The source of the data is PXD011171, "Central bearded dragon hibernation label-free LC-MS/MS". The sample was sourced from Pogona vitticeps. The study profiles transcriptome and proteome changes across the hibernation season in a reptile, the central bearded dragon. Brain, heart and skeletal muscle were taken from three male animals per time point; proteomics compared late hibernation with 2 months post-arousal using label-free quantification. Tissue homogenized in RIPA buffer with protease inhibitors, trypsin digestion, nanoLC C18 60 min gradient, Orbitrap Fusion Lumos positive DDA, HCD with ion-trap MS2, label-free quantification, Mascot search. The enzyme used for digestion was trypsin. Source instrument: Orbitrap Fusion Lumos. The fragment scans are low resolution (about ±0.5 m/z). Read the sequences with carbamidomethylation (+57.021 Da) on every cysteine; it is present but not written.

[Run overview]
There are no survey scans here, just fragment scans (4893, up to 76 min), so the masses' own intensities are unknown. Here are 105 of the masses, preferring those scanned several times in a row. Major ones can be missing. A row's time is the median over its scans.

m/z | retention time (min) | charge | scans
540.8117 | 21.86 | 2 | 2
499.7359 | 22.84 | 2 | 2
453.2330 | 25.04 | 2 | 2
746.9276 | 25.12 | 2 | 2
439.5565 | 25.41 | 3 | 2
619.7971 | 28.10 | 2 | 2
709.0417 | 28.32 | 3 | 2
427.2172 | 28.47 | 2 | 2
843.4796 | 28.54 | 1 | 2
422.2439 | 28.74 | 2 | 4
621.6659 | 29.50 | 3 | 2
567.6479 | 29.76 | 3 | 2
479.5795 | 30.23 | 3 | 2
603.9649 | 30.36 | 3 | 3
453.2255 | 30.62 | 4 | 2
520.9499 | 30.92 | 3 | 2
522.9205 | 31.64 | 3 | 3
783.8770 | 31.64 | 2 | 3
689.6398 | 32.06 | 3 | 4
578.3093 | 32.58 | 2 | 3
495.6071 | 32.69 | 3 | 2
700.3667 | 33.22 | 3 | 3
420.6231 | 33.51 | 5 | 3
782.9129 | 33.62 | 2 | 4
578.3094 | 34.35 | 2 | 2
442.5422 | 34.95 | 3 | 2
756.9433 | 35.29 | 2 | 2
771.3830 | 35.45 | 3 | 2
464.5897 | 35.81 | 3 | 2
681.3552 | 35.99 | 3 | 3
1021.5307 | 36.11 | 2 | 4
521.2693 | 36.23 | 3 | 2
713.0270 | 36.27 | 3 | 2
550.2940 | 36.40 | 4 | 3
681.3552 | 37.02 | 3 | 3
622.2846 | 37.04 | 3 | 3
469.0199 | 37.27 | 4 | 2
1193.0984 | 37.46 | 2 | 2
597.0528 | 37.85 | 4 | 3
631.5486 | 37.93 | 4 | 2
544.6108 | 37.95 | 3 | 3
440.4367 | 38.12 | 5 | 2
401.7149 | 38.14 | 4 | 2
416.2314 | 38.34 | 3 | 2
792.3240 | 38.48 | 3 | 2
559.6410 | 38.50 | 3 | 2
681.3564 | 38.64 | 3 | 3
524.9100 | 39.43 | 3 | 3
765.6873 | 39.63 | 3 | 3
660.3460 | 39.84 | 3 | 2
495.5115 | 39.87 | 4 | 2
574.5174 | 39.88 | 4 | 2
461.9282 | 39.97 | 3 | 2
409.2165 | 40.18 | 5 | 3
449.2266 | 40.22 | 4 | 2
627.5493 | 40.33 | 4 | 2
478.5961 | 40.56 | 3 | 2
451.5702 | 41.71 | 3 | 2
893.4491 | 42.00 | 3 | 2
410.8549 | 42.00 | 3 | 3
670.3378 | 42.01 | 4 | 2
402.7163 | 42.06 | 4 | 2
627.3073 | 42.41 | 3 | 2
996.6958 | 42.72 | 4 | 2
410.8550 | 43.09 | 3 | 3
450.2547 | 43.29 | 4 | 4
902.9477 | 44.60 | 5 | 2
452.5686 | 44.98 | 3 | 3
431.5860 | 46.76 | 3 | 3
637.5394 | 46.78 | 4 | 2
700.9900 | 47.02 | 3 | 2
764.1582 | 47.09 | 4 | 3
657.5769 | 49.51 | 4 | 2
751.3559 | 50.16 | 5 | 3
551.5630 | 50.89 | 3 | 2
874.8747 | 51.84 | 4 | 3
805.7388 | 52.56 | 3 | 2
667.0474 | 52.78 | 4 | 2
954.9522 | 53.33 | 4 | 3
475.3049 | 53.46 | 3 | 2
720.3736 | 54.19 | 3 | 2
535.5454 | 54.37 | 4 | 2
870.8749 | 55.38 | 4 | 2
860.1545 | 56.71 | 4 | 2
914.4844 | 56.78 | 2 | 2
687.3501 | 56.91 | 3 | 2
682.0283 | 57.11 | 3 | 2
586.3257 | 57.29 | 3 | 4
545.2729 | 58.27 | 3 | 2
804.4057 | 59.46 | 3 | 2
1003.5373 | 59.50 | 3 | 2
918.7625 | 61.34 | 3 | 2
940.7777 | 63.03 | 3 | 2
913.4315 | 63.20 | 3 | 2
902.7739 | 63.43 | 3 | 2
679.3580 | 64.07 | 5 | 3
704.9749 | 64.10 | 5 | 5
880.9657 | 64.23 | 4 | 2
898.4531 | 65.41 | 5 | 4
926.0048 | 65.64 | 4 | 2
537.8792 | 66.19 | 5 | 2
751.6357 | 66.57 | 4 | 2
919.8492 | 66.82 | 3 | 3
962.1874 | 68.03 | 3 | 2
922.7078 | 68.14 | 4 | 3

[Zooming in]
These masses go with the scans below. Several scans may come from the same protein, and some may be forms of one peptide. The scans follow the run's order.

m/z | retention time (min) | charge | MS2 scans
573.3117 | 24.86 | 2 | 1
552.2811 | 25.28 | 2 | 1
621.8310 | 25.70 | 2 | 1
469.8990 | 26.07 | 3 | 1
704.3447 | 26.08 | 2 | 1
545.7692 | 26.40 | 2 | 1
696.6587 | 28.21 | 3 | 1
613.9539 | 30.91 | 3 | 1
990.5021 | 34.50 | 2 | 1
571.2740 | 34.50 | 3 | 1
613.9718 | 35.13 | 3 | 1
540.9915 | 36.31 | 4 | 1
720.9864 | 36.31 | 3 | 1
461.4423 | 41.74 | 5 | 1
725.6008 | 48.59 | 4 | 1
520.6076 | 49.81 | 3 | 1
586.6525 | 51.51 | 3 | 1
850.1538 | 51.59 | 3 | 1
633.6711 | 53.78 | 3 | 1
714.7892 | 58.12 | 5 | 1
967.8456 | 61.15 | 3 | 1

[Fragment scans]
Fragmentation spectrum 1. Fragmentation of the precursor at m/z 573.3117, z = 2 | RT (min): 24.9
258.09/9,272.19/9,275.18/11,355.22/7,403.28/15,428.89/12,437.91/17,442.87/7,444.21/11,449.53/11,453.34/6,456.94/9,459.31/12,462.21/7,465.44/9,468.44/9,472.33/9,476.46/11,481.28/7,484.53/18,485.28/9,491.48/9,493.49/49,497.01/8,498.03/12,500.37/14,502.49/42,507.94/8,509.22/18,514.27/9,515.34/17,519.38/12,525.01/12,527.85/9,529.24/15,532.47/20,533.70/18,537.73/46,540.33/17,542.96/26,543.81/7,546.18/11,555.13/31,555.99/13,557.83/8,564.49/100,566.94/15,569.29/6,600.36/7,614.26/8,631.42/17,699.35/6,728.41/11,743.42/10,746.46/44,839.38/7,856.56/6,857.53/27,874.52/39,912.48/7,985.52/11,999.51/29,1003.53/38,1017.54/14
Peaks accounted for: 564.49 parent-H2O++ | 874.52 y8+ | 515.34 b6+ | 437.91 y8++ | 631.42 y5+ | 403.28 y3+ | 444.21 b5+ | 743.42 b8+ | 272.19 b3+
Proposed sequence: GTIATADLLDR
ID confidence: tentative, 40%
Protein: Protocadherin Fat 1 isoform X2 (FAT1, A0ABM5GIF7), if the peptide is right

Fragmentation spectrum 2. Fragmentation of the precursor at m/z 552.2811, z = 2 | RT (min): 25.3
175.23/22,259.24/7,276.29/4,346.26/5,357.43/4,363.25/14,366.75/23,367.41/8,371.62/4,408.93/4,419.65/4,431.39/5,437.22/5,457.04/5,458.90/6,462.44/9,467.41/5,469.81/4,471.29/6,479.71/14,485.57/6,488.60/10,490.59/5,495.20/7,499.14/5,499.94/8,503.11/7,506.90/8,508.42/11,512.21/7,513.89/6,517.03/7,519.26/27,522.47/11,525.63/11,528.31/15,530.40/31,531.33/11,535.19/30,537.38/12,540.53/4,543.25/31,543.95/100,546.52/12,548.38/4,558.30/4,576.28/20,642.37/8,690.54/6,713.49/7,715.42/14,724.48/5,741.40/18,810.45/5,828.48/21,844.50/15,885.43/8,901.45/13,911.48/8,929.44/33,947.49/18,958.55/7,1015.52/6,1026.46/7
Peaks accounted for: 929.44 b9+ | 543.25 parent-H2O++ | 366.75 y6++ | 175.23 y1+ | 828.48 b8+ | 576.28 y5+ | 741.40 b7+ | 844.50 y7-NH3+ | 528.31 b5+ | 363.25 y3+ | 715.42 y6-NH3+ | 901.45 a9+ | 462.44 y4+ | 642.37 b6+ | 911.48 b9-H2O+ | 713.49 a7+ | 958.55 y8-NH3+ | 259.24 y2-NH3+ | 1015.52 y9-NH3+ | 431.39 y7++ | 346.26 y3-NH3+ | 724.48 b7-NH3+ | 810.45 b8-H2O+ | 558.30 y5-H2O+ | 276.29 y2+
Proposed sequence: AGNERNVSTR
ID confidence: confident, 99%
Protein: Fascin (FSCN1, A0ABM5F0S8)

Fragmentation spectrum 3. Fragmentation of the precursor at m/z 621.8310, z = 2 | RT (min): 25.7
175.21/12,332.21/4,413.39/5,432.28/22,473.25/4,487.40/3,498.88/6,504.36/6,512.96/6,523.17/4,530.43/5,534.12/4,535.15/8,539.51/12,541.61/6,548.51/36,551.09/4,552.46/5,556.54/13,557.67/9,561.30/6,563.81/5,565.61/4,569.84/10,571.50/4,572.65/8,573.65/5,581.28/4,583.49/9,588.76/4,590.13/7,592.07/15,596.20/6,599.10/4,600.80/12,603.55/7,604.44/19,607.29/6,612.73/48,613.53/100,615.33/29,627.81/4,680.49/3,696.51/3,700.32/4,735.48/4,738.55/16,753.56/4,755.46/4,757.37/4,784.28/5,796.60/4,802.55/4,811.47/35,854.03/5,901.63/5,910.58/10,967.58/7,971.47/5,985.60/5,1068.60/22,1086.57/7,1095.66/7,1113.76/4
Peaks accounted for: 612.73 parent-H2O++ | 811.47 y7+ | 432.28 b5+ | 1068.60 y10+ or b11+ | 175.21 y1+ or b2+ | 413.39 y3+ | 802.55 a9+
Proposed sequence: SSGLSKAAQTHR
ID confidence: doubtful, 35%
Protein: Rho GTPase-activating protein 45 isoform X1 (ARHGAP45, A0ABM5EL82), if the peptide is right

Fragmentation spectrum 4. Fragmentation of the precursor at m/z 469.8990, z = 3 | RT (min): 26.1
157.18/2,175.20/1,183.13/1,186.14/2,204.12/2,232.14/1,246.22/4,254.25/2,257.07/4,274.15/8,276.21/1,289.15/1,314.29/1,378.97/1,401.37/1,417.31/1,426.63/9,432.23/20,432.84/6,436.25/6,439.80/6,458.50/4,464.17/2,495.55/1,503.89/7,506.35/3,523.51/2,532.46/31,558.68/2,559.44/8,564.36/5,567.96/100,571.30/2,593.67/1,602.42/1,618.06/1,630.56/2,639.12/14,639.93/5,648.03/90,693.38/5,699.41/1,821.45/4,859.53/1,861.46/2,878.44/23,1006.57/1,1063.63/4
Peaks accounted for: 567.96 y10++ | 648.03 y11++ | 532.46 y9++ | 878.44 y7+ | 432.23 y11+++ | 639.12 y11-H2O++ | 426.63 y11-H2O+++ or y11-NH3+++ | 274.15 b2+ | 503.89 y8++ | 439.80 y7++ | 436.25 y3+ | 693.38 y5+ | 564.36 y4+ | 1063.63 y9+ | 246.22 a2+ | 821.45 y6+ | 157.18 y1-H2O+ | 464.17 parent-H2O+++ | 861.46 y7-NH3+ | 523.51 y9-H2O++ | 1006.57 y8+
Proposed sequence: LCAGKGQEKCTR
ID confidence: confident, 99%
Protein: Serotransferrin (TF, A0A6J0T3Z2)

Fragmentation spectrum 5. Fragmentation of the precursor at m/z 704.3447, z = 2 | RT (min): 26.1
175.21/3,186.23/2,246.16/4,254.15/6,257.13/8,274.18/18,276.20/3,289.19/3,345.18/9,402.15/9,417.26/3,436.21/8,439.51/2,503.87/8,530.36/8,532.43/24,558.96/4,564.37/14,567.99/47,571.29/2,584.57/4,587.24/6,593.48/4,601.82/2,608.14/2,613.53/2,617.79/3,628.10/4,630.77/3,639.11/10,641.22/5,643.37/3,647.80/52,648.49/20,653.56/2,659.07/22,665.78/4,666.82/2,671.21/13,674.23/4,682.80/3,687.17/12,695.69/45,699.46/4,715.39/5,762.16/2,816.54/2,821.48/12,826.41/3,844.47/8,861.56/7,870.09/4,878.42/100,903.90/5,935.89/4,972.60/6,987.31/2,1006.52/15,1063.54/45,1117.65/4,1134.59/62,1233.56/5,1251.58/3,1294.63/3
The same neutral mass as scan 4, in a different charge state and at about the same time. Shared peaks include that scan's y6+, y7+, y8+, y8++, y9+, y9++, y10++ and y11++.
Peaks accounted for: 878.42 y7+ | 1134.59 y10+ | 647.80 y11++ | 567.99 y10++ | 695.69 parent-H2O++ | 1063.54 y9+ | 532.43 y9++ | 274.18 b2+ | 1006.52 y8+ | 564.37 y4+ | 821.48 y6+ | 639.11 y11-H2O++ | 402.15 b4+ | 345.18 b3+ | 530.36 b5+ | 436.21 y3+ | 257.13 b2-NH3+ | 844.47 b8+ | 503.87 y8++ | 972.60 b9+ | 587.24 b6+ | 715.39 b7+ | 1233.56 b11+ | 246.16 a2+ | 1117.65 y10-NH3+ | 175.21 y1+ | 1294.63 y11+ | 276.20 y2+ | 826.41 b8-H2O+
Proposed sequence: LCAGKGQEKCTR
ID confidence: confident, 99%
Protein: Serotransferrin (TF, A0A6J0T3Z2)

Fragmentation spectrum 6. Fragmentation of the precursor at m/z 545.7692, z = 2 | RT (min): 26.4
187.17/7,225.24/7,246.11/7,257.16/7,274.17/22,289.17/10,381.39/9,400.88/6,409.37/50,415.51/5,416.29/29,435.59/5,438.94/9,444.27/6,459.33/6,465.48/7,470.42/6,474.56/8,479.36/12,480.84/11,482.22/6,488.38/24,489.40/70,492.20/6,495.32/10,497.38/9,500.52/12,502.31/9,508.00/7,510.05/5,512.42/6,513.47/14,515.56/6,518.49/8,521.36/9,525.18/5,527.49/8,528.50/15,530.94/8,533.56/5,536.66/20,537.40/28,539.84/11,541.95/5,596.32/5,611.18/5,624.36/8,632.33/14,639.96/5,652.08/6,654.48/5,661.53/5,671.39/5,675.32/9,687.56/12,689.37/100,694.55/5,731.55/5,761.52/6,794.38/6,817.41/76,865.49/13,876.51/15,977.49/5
Peaks accounted for: 689.37 y7+ | 817.41 y8+ | 489.40 y9++ | 409.37 y8++ | 416.29 y4+ | 274.17 b2+ | 536.66 parent-H2O++ | 632.33 y6+ | 675.32 b6+ | 246.11 a2+ | 459.33 b4+ | 977.49 y9+ | 671.39 y7-H2O+
Proposed sequence: LCKGSEPGSR
ID confidence: confident, 99%
Protein: Serotransferrin (TF, A0A6J0T3Z2)

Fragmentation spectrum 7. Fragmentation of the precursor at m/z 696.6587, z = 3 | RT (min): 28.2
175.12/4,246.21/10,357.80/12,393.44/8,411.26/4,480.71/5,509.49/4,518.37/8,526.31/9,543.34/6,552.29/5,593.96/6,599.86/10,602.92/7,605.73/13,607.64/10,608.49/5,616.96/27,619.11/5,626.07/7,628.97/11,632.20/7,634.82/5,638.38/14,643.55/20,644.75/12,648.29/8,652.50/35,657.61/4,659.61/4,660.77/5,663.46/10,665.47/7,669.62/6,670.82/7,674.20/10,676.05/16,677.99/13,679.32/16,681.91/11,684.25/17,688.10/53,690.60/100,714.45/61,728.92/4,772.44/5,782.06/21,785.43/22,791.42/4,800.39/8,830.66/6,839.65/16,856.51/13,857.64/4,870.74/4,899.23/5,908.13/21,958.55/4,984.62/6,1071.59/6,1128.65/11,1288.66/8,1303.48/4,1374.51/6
Peaks accounted for: 690.60 parent-H2O+++ | 714.45 y6+ | 688.10 b12++ | 652.50 b11++ | 616.96 b10++ | 785.43 y7+ | 782.06 y14++ | 908.13 y16++ | 643.55 y17+++ or b11-H2O++ | 839.65 y15++ | 856.51 y8+ | 605.73 y16+++ | 357.80 y6++ or y10+++ | 1128.65 y11+ | 246.21 a2+ | 526.31 b4+ | 800.39 b6+ | 518.37 y4+ | 1288.66 y12+ | 393.44 y7++ | 1374.51 b12+ | 984.62 y9+ | 1071.59 y10+ | 480.71 b7++ | 411.26 b3+ | 857.64 y8+ M+1 | 1303.48 b11+ | 175.12 y1+
Proposed sequence: CIHDHHCGSQAAPVKQSR
ID confidence: confident, 99%
Protein: Neuropilin and tolloid-like protein 2 isoform X1 (NETO2, A0ABM5ETL5)

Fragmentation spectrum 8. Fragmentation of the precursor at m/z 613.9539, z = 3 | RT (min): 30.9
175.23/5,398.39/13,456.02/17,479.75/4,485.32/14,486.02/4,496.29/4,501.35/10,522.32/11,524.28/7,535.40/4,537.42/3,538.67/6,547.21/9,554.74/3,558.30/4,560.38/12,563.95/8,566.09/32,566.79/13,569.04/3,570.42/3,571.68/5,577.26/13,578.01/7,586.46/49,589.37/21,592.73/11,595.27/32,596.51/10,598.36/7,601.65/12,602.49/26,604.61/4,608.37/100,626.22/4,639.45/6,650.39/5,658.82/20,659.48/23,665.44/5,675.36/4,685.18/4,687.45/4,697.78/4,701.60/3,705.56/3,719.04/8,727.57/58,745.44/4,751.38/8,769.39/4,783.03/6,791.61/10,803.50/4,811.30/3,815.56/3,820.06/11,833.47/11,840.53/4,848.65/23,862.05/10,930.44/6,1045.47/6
Peaks accounted for: 608.37 parent-H2O+++ | 727.57 y11++ | 595.27 y15+++ | 566.09 y14+++ | 848.65 y14++ | 658.82 y10++ | 456.02 y7++ | 485.32 y4-NH3+ or y11+++ | 577.26 y9++ | 398.39 y6++ | 601.65 b11++ | 833.47 b15++ | 820.06 y13++ | 592.73 b11-NH3++ or b11-H2O++ | 791.61 y12++ | 547.21 y13+++ | 524.28 b6+ | 639.45 y5+ | 1045.47 b10+ | 930.44 b9+ | 175.23 y1+ | 687.45 b7+
Proposed sequence: GSGGQHYNEDRHVVER
ID confidence: confident, 99%
Protein: SAFB-like transcription modulator isoform X1 (SLTM, A0A6J0SVM1)

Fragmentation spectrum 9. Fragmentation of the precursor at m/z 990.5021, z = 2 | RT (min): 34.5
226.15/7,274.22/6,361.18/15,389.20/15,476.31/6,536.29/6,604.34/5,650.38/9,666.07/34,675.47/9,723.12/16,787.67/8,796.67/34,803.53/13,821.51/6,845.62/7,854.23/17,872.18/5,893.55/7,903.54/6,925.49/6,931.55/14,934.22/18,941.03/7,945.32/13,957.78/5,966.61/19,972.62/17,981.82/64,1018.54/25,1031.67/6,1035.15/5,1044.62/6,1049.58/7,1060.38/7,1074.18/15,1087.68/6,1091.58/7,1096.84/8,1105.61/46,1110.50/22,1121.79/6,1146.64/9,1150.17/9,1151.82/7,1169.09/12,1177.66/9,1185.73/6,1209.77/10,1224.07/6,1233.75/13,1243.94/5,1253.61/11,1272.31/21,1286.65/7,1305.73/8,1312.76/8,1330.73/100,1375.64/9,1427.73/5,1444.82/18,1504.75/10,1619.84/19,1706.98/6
Peaks accounted for: nothing assigned
Proposed sequence: no confident match

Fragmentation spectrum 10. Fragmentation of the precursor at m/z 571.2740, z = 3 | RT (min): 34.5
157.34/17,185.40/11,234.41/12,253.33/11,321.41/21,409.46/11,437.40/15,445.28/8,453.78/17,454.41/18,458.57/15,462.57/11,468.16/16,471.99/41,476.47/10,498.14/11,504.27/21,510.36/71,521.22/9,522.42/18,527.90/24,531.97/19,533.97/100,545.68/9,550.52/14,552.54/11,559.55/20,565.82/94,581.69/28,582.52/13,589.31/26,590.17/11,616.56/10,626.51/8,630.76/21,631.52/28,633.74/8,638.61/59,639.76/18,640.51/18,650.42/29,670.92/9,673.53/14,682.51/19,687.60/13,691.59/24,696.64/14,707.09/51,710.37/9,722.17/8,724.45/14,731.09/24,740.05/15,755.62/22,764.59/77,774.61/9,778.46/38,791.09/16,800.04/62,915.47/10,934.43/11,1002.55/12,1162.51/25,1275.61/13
Peaks accounted for: 533.97 y14+++ | 764.59 y13++ | 510.36 y13+++ | 800.04 y14++ | 638.61 y11++ | 707.09 y12++ | 471.99 y12+++ | 778.46 y7+ | 650.42 y6+ | 581.69 y10++ | 589.31 b10++ | 1162.51 y10+ | 731.09 b13-H2O++ | 321.41 y3+ | 531.97 b9++ | 157.34 a2+ | 468.16 b8++ | 437.40 b4+ | 458.57 y8++ | 740.05 b13++ | 550.52 b5+ | 696.64 b12++ | 687.60 b12-H2O++ | 1275.61 y11+ | 234.41 y2+ | 1002.55 y9+ | 934.43 b8+ | 915.47 y8+ | 710.37 b6+ | 774.61 b14-H2O++
Proposed sequence: LADHICSHQDTISSK
ID confidence: confident, 99%
Protein: Alpha-fetoprotein-like (LOC110089918, A0A6J0V7Y0)

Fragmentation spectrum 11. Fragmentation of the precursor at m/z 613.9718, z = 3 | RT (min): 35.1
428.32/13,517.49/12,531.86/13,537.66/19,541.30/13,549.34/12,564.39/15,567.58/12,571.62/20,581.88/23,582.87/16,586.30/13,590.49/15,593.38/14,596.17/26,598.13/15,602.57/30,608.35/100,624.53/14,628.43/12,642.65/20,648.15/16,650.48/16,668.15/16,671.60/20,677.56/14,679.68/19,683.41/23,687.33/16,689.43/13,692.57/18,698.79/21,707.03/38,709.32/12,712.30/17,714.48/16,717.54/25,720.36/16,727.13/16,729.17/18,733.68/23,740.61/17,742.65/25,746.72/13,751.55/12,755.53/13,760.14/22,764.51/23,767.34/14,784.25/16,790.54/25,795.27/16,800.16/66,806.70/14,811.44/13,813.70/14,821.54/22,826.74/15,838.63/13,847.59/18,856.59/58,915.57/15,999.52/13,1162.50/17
Compared with scan 10, this peptide measures about 128.09 Da heavier. Recurring here: scan 10's y6+, y8+, y10+, y10++, y12++, y13++ and y14++. Shifted by that mass, divided by the ion's charge: that scan's b8++ to 531.86 (b9++ here).
Peaks accounted for: 608.35 parent-H2O+++ | 800.16 y14++ | 856.59 y15++ | 707.03 y12++ | 581.88 y10++ | 764.51 y13++ | 847.59 b15++ or y15-H2O++ | 1162.50 y10+ | 650.48 y6+ | 915.57 y8+ | 531.86 b9++ | 428.32 b4+
Proposed sequence: KLADHICSHQDTISSK
ID confidence: confident, 99%
Protein: Alpha-fetoprotein-like (LOC110089918, A0A6J0V7Y0)

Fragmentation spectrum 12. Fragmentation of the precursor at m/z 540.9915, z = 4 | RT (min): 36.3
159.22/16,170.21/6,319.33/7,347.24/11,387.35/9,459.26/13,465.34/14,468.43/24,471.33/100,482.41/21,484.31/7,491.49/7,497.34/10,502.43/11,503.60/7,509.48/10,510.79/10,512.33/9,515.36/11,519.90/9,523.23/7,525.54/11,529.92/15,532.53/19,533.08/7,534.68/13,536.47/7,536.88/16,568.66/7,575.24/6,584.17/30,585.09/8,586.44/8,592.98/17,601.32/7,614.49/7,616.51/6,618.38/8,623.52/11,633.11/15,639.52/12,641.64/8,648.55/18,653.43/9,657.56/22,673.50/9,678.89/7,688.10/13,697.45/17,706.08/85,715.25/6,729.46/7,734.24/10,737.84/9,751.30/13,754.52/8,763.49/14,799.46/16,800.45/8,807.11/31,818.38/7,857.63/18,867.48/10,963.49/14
Peaks accounted for: 471.33 y11+++ | 706.08 y11++ | 807.11 y13++ | 657.56 y10++ | 857.63 y14++ | 592.98 y9++ | 159.22 imm. W | 536.88 parent-H2O++++ | 799.46 y6+ | 763.49 y12++ | 751.30 b6+ | 639.52 y5+ | 502.43 y4+ | 347.24 b2+ | 509.48 y12+++ | 800.45 y6+ M+1 | 754.52 y12-H2O++ | 484.31 y4-H2O+
Proposed sequence: WCTTSDPEQEKCHNLQK
ID confidence: confident, 99%
Protein: Serotransferrin (TF, A0A6J0T3Z2)

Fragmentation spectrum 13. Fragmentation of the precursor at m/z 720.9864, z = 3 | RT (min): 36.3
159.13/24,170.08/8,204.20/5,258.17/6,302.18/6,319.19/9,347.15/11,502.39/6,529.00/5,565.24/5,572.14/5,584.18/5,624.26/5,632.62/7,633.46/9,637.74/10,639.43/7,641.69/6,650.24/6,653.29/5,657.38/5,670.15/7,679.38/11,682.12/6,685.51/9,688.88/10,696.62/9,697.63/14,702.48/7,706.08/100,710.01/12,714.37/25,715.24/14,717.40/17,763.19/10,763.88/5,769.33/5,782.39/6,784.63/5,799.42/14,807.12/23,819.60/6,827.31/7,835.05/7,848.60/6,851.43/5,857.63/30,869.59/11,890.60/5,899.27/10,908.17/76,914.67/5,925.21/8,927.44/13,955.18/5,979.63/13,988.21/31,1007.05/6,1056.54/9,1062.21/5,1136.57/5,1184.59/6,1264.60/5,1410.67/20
The same neutral mass as scan 12, in a different charge state and at about the same time. Shared peaks include that scan's y4+, y5+, y6+, y10++, y11++, y12++, y13++ and y14++.
Peaks accounted for: 706.08 y11++ | 908.17 y15++ | 988.21 y16++ | 857.63 y14++ | 159.13 imm. W | 807.12 y13++ | 1410.67 y11+ | 799.42 y6+ | 927.44 y7+ | 347.15 b2+ | 899.27 y15-H2O++ or y15-NH3++ | 763.19 y12++ | 319.19 a2+ | 1056.54 y8+ | 639.43 y5+ | 1184.59 y9+ | 502.39 y4+ | 258.17 y2-NH3+ | 682.12 b11++ | 782.39 y6-NH3+ | 529.00 y8++ | 657.38 y10++ | 572.14 y14+++
Proposed sequence: WCTTSDPEQEKCHNLQK
ID confidence: confident, 99%
Protein: Serotransferrin (TF, A0A6J0T3Z2)

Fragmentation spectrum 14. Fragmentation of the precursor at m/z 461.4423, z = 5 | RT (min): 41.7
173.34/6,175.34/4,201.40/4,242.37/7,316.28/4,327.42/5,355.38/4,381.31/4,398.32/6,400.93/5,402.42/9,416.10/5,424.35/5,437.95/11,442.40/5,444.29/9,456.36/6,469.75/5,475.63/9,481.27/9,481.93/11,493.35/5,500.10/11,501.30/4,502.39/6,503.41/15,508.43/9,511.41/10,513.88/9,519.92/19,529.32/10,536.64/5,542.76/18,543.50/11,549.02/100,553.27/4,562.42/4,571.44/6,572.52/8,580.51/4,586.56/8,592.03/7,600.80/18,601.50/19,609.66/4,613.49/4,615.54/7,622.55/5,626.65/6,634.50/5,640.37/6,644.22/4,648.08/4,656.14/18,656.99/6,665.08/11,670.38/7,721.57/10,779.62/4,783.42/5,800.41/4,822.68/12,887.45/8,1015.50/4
Peaks accounted for: 549.02 y15+++ | 519.92 y14+++ | 600.80 y11++ | 656.14 y12-H2O++ | 503.41 y5+ | 822.68 y15++ | 665.08 y12++ | 543.50 b11-H2O++ | 529.32 b6-H2O+ | 721.57 y13++ | 508.43 y9++ | 402.42 y4+ | 444.29 y8++ | 887.45 y8+ | 640.37 y6+ | 783.42 y7-NH3+ | 442.40 b5-H2O+ | 355.38 b4-H2O+ | 1015.50 y9+ | 175.34 y1+ | 800.41 y7+
Proposed sequence: TGTISSISDLQGKKSCHTGLGR
ID confidence: confident, 99%
Protein: Serotransferrin (TF, A0A6J0T3Z2)

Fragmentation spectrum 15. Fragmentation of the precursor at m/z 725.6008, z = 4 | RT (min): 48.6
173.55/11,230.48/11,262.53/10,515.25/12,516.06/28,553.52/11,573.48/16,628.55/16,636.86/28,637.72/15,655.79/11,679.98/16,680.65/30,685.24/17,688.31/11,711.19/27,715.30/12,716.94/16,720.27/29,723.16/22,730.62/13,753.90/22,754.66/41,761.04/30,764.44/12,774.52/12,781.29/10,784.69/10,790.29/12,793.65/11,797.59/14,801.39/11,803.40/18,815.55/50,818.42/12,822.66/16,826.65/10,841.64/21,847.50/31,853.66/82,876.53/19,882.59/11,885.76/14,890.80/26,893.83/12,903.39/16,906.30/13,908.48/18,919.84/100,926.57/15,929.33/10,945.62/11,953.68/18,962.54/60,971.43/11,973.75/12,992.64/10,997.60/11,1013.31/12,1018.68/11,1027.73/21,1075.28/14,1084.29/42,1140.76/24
Peaks accounted for: 919.84 y16++ or y24+++ | 962.54 y17++ | 815.55 y21+++ | 1084.29 y19++ | 847.50 b8+ | 761.04 y20+++ | 1140.76 y20++ | 753.90 y13++ | 723.16 y19+++ | 685.24 y18+++ | 715.30 b7-H2O+
Proposed sequence: AASLNYLNKSSEDSFQDSQGLRPESR
ID confidence: fairly confident, 90%
Protein: Kinesin light chain (KLC4, A0A6J0TZW0)

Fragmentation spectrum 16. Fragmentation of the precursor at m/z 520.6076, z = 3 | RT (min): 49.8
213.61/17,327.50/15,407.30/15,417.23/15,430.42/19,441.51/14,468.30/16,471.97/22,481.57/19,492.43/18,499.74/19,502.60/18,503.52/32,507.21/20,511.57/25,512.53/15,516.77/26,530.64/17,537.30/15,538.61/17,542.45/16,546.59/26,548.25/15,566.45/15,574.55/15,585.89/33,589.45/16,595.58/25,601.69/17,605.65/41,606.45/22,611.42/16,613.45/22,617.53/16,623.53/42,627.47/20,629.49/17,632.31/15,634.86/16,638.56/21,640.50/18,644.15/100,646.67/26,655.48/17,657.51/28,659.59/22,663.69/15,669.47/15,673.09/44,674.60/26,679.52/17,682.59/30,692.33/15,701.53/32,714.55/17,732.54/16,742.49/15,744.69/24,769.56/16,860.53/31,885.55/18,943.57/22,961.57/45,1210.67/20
Peaks accounted for: 644.15 y11++ | 961.57 y8+ | 701.53 y12++ | 860.53 y7+ | 657.51 y6-NH3+ | 546.59 y5+ | 674.60 y6+ | 595.58 y10++ | 1210.67 b11-H2O+ | 481.57 y8++ | 468.30 b5-H2O+ or y12+++
Proposed sequence: ASDPDITWQTLKGK
ID confidence: confident, 99%
Protein: Serotransferrin (TF, A0A6J0T3Z2)

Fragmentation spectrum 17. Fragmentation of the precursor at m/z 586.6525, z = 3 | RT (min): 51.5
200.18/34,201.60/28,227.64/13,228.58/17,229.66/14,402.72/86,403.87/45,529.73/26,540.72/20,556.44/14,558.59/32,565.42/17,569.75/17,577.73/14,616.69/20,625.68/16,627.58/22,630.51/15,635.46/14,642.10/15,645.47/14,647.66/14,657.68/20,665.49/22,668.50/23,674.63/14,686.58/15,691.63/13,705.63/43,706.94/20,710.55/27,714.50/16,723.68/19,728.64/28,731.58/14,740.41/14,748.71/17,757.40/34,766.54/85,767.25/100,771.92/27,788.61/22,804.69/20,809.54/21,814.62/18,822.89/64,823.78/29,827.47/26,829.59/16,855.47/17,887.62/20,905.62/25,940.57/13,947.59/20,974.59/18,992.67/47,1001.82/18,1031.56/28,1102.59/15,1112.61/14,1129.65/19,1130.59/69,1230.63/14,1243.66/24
Peaks accounted for: 402.72 y8++ or y4+ | 766.54 b7+ or y15++ | 822.89 y16++ | 992.67 y10+ | 705.63 y7+ | 558.59 y6+ | 905.62 y9+ | 665.49 y13++ | 804.69 y8+ | 1129.65 y11+ | 565.42 y11++ | 1230.63 y12+
Proposed sequence: ILSDVTHSTVFGVPASK
ID confidence: confident, 99%
Protein: AP2-associated protein kinase 1 isoform X2 (AAK1, A0ABM5EP56)

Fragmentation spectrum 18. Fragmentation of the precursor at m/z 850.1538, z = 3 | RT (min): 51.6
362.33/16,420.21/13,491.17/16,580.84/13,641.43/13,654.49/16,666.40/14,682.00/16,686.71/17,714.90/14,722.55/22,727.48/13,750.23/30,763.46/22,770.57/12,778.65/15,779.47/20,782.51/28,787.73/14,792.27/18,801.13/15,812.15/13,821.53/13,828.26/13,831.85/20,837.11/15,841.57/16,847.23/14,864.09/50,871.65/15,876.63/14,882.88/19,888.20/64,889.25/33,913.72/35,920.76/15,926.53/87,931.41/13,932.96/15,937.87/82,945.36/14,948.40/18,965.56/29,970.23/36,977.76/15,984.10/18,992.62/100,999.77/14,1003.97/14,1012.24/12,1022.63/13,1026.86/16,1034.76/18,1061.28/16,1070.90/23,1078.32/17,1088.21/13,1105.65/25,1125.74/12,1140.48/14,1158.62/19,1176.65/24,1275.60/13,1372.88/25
Peaks accounted for: 992.62 y9+ | 965.56 b9+ | 782.51 y7+ | 1372.88 y13+ | 1105.65 y10+ | 1176.65 b11+ | 722.55 b14++ | 1158.62 b11-H2O+ | 654.49 y6+
Proposed sequence: QRPKAGQAQPNPGILPIQPALTPR
ID confidence: fairly confident, 90%
Protein: AP2-associated protein kinase 1 isoform X2 (AAK1, A0ABM5EP56)

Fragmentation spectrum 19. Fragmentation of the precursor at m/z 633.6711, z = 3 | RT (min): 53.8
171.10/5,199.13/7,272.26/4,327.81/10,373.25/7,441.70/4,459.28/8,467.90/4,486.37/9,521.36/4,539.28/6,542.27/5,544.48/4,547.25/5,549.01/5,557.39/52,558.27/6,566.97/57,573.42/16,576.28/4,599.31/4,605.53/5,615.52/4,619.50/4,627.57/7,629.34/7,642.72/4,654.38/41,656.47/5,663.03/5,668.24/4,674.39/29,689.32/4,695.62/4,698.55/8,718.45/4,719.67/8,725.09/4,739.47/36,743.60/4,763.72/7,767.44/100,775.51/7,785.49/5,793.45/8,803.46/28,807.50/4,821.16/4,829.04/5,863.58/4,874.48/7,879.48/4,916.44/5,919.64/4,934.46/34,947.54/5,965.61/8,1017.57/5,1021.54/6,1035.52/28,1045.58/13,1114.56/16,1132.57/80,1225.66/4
Peaks accounted for: 767.44 b7+ | 1132.57 y10+ | 566.97 y10++ | 557.39 b5+ | 654.38 b6+ | 739.47 a7+ | 934.46 y8+ | 674.39 y6+ | 803.46 y7+ | 1035.52 y9+ | 573.42 y5+ | 1114.56 y10-H2O+ | 327.81 b6++ | 486.37 y4+ | 698.55 b13-H2O++ | 965.61 b9+ | 373.25 y3+ | 539.28 b5-H2O+ | 558.27 b5+ M+1 | 947.54 b9-H2O+ | 785.49 y7-H2O+ | 916.44 y8-H2O+ | 1017.57 y9-H2O+ | 171.10 b3++ | 656.47 y6-H2O+ | 549.01 b10++ | 467.90 y8++ | 1225.66 b11+ | 272.26 y2+
Proposed sequence: ARLTDPIPTMETSITPR
ID confidence: confident, 99%
Protein: AP2-associated protein kinase 1 isoform X2 (AAK1, A0ABM5EP56)

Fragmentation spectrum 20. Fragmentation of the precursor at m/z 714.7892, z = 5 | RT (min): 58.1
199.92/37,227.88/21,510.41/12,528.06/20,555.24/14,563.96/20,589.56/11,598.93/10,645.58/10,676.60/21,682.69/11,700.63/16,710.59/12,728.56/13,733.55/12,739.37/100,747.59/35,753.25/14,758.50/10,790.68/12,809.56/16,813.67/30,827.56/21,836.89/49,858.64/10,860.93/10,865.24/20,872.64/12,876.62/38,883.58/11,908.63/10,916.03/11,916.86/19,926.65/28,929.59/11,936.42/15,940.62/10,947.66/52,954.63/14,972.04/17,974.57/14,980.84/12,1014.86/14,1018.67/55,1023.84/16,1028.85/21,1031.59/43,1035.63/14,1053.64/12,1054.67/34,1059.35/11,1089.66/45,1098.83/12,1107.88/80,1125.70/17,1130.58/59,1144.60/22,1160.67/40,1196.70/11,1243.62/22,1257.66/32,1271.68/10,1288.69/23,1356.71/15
Peaks accounted for: 1107.88 y22++ | 1018.67 y10+ | 947.66 y9+ | 1089.66 y11+ | 1160.67 y12+ | 876.62 y8+ | 747.59 y7+ | 1257.66 b12+ | 1288.69 y13+ | 1028.85 b20++ | 676.60 y6+ | 1023.84 y20++ | 1356.71 b13+ | 1035.63 b10-H2O+ | 954.63 b9+ | 510.41 b5-H2O+ | 1098.83 y22-H2O++ | 872.64 y17++ | 1053.64 b10+ | 929.59 y9-H2O+ | 1059.35 y21++ | 916.03 y18++ | 589.56 y5+ | 858.64 y8-H2O+
Proposed sequence: ILSDVTHSTVFGVPASKSTQLLQAAAAEASLNKSK
ID confidence: confident, 99%
Protein: AP2-associated protein kinase 1 isoform X2 (AAK1, A0ABM5EP56)

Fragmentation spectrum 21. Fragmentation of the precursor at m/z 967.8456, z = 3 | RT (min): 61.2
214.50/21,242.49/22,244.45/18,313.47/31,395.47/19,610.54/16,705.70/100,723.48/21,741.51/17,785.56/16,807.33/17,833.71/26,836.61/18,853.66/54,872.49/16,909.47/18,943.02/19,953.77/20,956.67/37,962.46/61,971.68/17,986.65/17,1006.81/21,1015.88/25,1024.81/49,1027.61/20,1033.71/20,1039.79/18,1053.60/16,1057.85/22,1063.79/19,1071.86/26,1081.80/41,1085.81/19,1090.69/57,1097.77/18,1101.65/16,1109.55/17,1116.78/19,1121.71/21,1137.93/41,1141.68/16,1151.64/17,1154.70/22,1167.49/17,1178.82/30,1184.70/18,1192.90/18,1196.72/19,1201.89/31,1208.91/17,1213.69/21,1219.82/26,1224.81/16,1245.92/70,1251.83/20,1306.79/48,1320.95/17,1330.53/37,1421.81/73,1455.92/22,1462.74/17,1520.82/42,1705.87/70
Peaks accounted for: 705.70 y7+ | 1421.81 y14+ | 1245.92 y24++ | 1705.87 y17+ | 1090.69 y11+ | 853.66 y17++ | 1024.81 y20++ | 1306.79 y13+ | 1520.82 y15+ | 1137.93 y22++ | 313.47 b3+ | 1201.89 y23++ or y12-H2O+ | 1178.82 b11-H2O+ | 833.71 y8+ | 1219.82 y12+ | 723.48 b7-H2O+ | 1033.71 y10+ | 1196.72 b11+ | 244.45 y2+ | 836.61 b8-H2O+ | 1097.77 b10+ | 1320.95 b26-H2O++ | 741.51 b7+ | 1224.81 b24++ | 610.54 y12++ or b6-H2O+
Proposed sequence: QLAVSELLENVGQVDSEGAEKPPGPLPK
ID confidence: confident, 99%
Protein: Wolframin (WFS1, A0ABM5GHE5)

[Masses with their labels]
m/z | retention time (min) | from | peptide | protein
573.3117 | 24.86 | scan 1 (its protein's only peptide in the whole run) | GTIATADLLDR (only a guess) | FAT1, if the peptide is right (rests on one peptide)
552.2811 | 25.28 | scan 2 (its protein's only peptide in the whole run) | AGNERNVSTR | FSCN1 (rests on one peptide)
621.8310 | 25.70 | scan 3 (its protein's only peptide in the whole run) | SSGLSKAAQTHR (only a guess) | ARHGAP45, if the peptide is right (rests on one peptide)
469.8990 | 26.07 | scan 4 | LCAGKGQEKCTR | Serotransferrin (A0A6J0T3Z2)
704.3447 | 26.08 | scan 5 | LCAGKGQEKCTR | Serotransferrin (A0A6J0T3Z2)
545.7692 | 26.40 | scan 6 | LCKGSEPGSR | Serotransferrin (A0A6J0T3Z2)
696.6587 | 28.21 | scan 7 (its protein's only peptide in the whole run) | CIHDHHCGSQAAPVKQSR | NETO2 (rests on one peptide)
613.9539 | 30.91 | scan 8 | GSGGQHYNEDRHVVER | SLTM
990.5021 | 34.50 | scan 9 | no label | -
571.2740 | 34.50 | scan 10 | LADHICSHQDTISSK | Alpha-fetoprotein-like (A0A6J0V7Y0)
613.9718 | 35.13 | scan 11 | KLADHICSHQDTISSK | Alpha-fetoprotein-like (A0A6J0V7Y0)
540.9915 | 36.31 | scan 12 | WCTTSDPEQEKCHNLQK | Serotransferrin (A0A6J0T3Z2)
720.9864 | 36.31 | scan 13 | WCTTSDPEQEKCHNLQK | Serotransferrin (A0A6J0T3Z2)
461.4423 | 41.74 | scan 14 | TGTISSISDLQGKKSCHTGLGR | Serotransferrin (A0A6J0T3Z2)
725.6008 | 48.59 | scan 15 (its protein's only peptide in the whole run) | AASLNYLNKSSEDSFQDSQGLRPESR | KLC4 (rests on one peptide)
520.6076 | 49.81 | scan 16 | ASDPDITWQTLKGK | Serotransferrin (A0A6J0T3Z2)
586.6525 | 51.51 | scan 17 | ILSDVTHSTVFGVPASK | AAK1
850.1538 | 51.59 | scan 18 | QRPKAGQAQPNPGILPIQPALTPR | AAK1
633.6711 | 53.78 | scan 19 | ARLTDPIPTMETSITPR | AAK1
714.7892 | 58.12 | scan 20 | ILSDVTHSTVFGVPASKSTQLLQAAAAEASLNKSK | AAK1
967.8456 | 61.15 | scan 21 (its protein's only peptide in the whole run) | QLAVSELLENVGQVDSEGAEKPPGPLPK | WFS1 (rests on one peptide)

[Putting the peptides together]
- Scans 4, 5, 6, 12, 13, 14 and 16: 5 peptides of Serotransferrin (TF, A0A6J0T3Z2). These scans cover residues 25-41, 115-136, 187-198, 451-464 and 515-524 of its 702 residues.
- Scans 10 and 11: 2 peptides of Alpha-fetoprotein-like (LOC110089918, A0A6J0V7Y0). These scans cover residues 286-301 of its 613 residues.
- Scans 17, 18, 19 and 20: 4 peptides of AP2-associated protein kinase 1 isoform X2 (AAK1, A0ABM5EP56). These scans cover residues 352-392 and 637-671 of its 963 residues.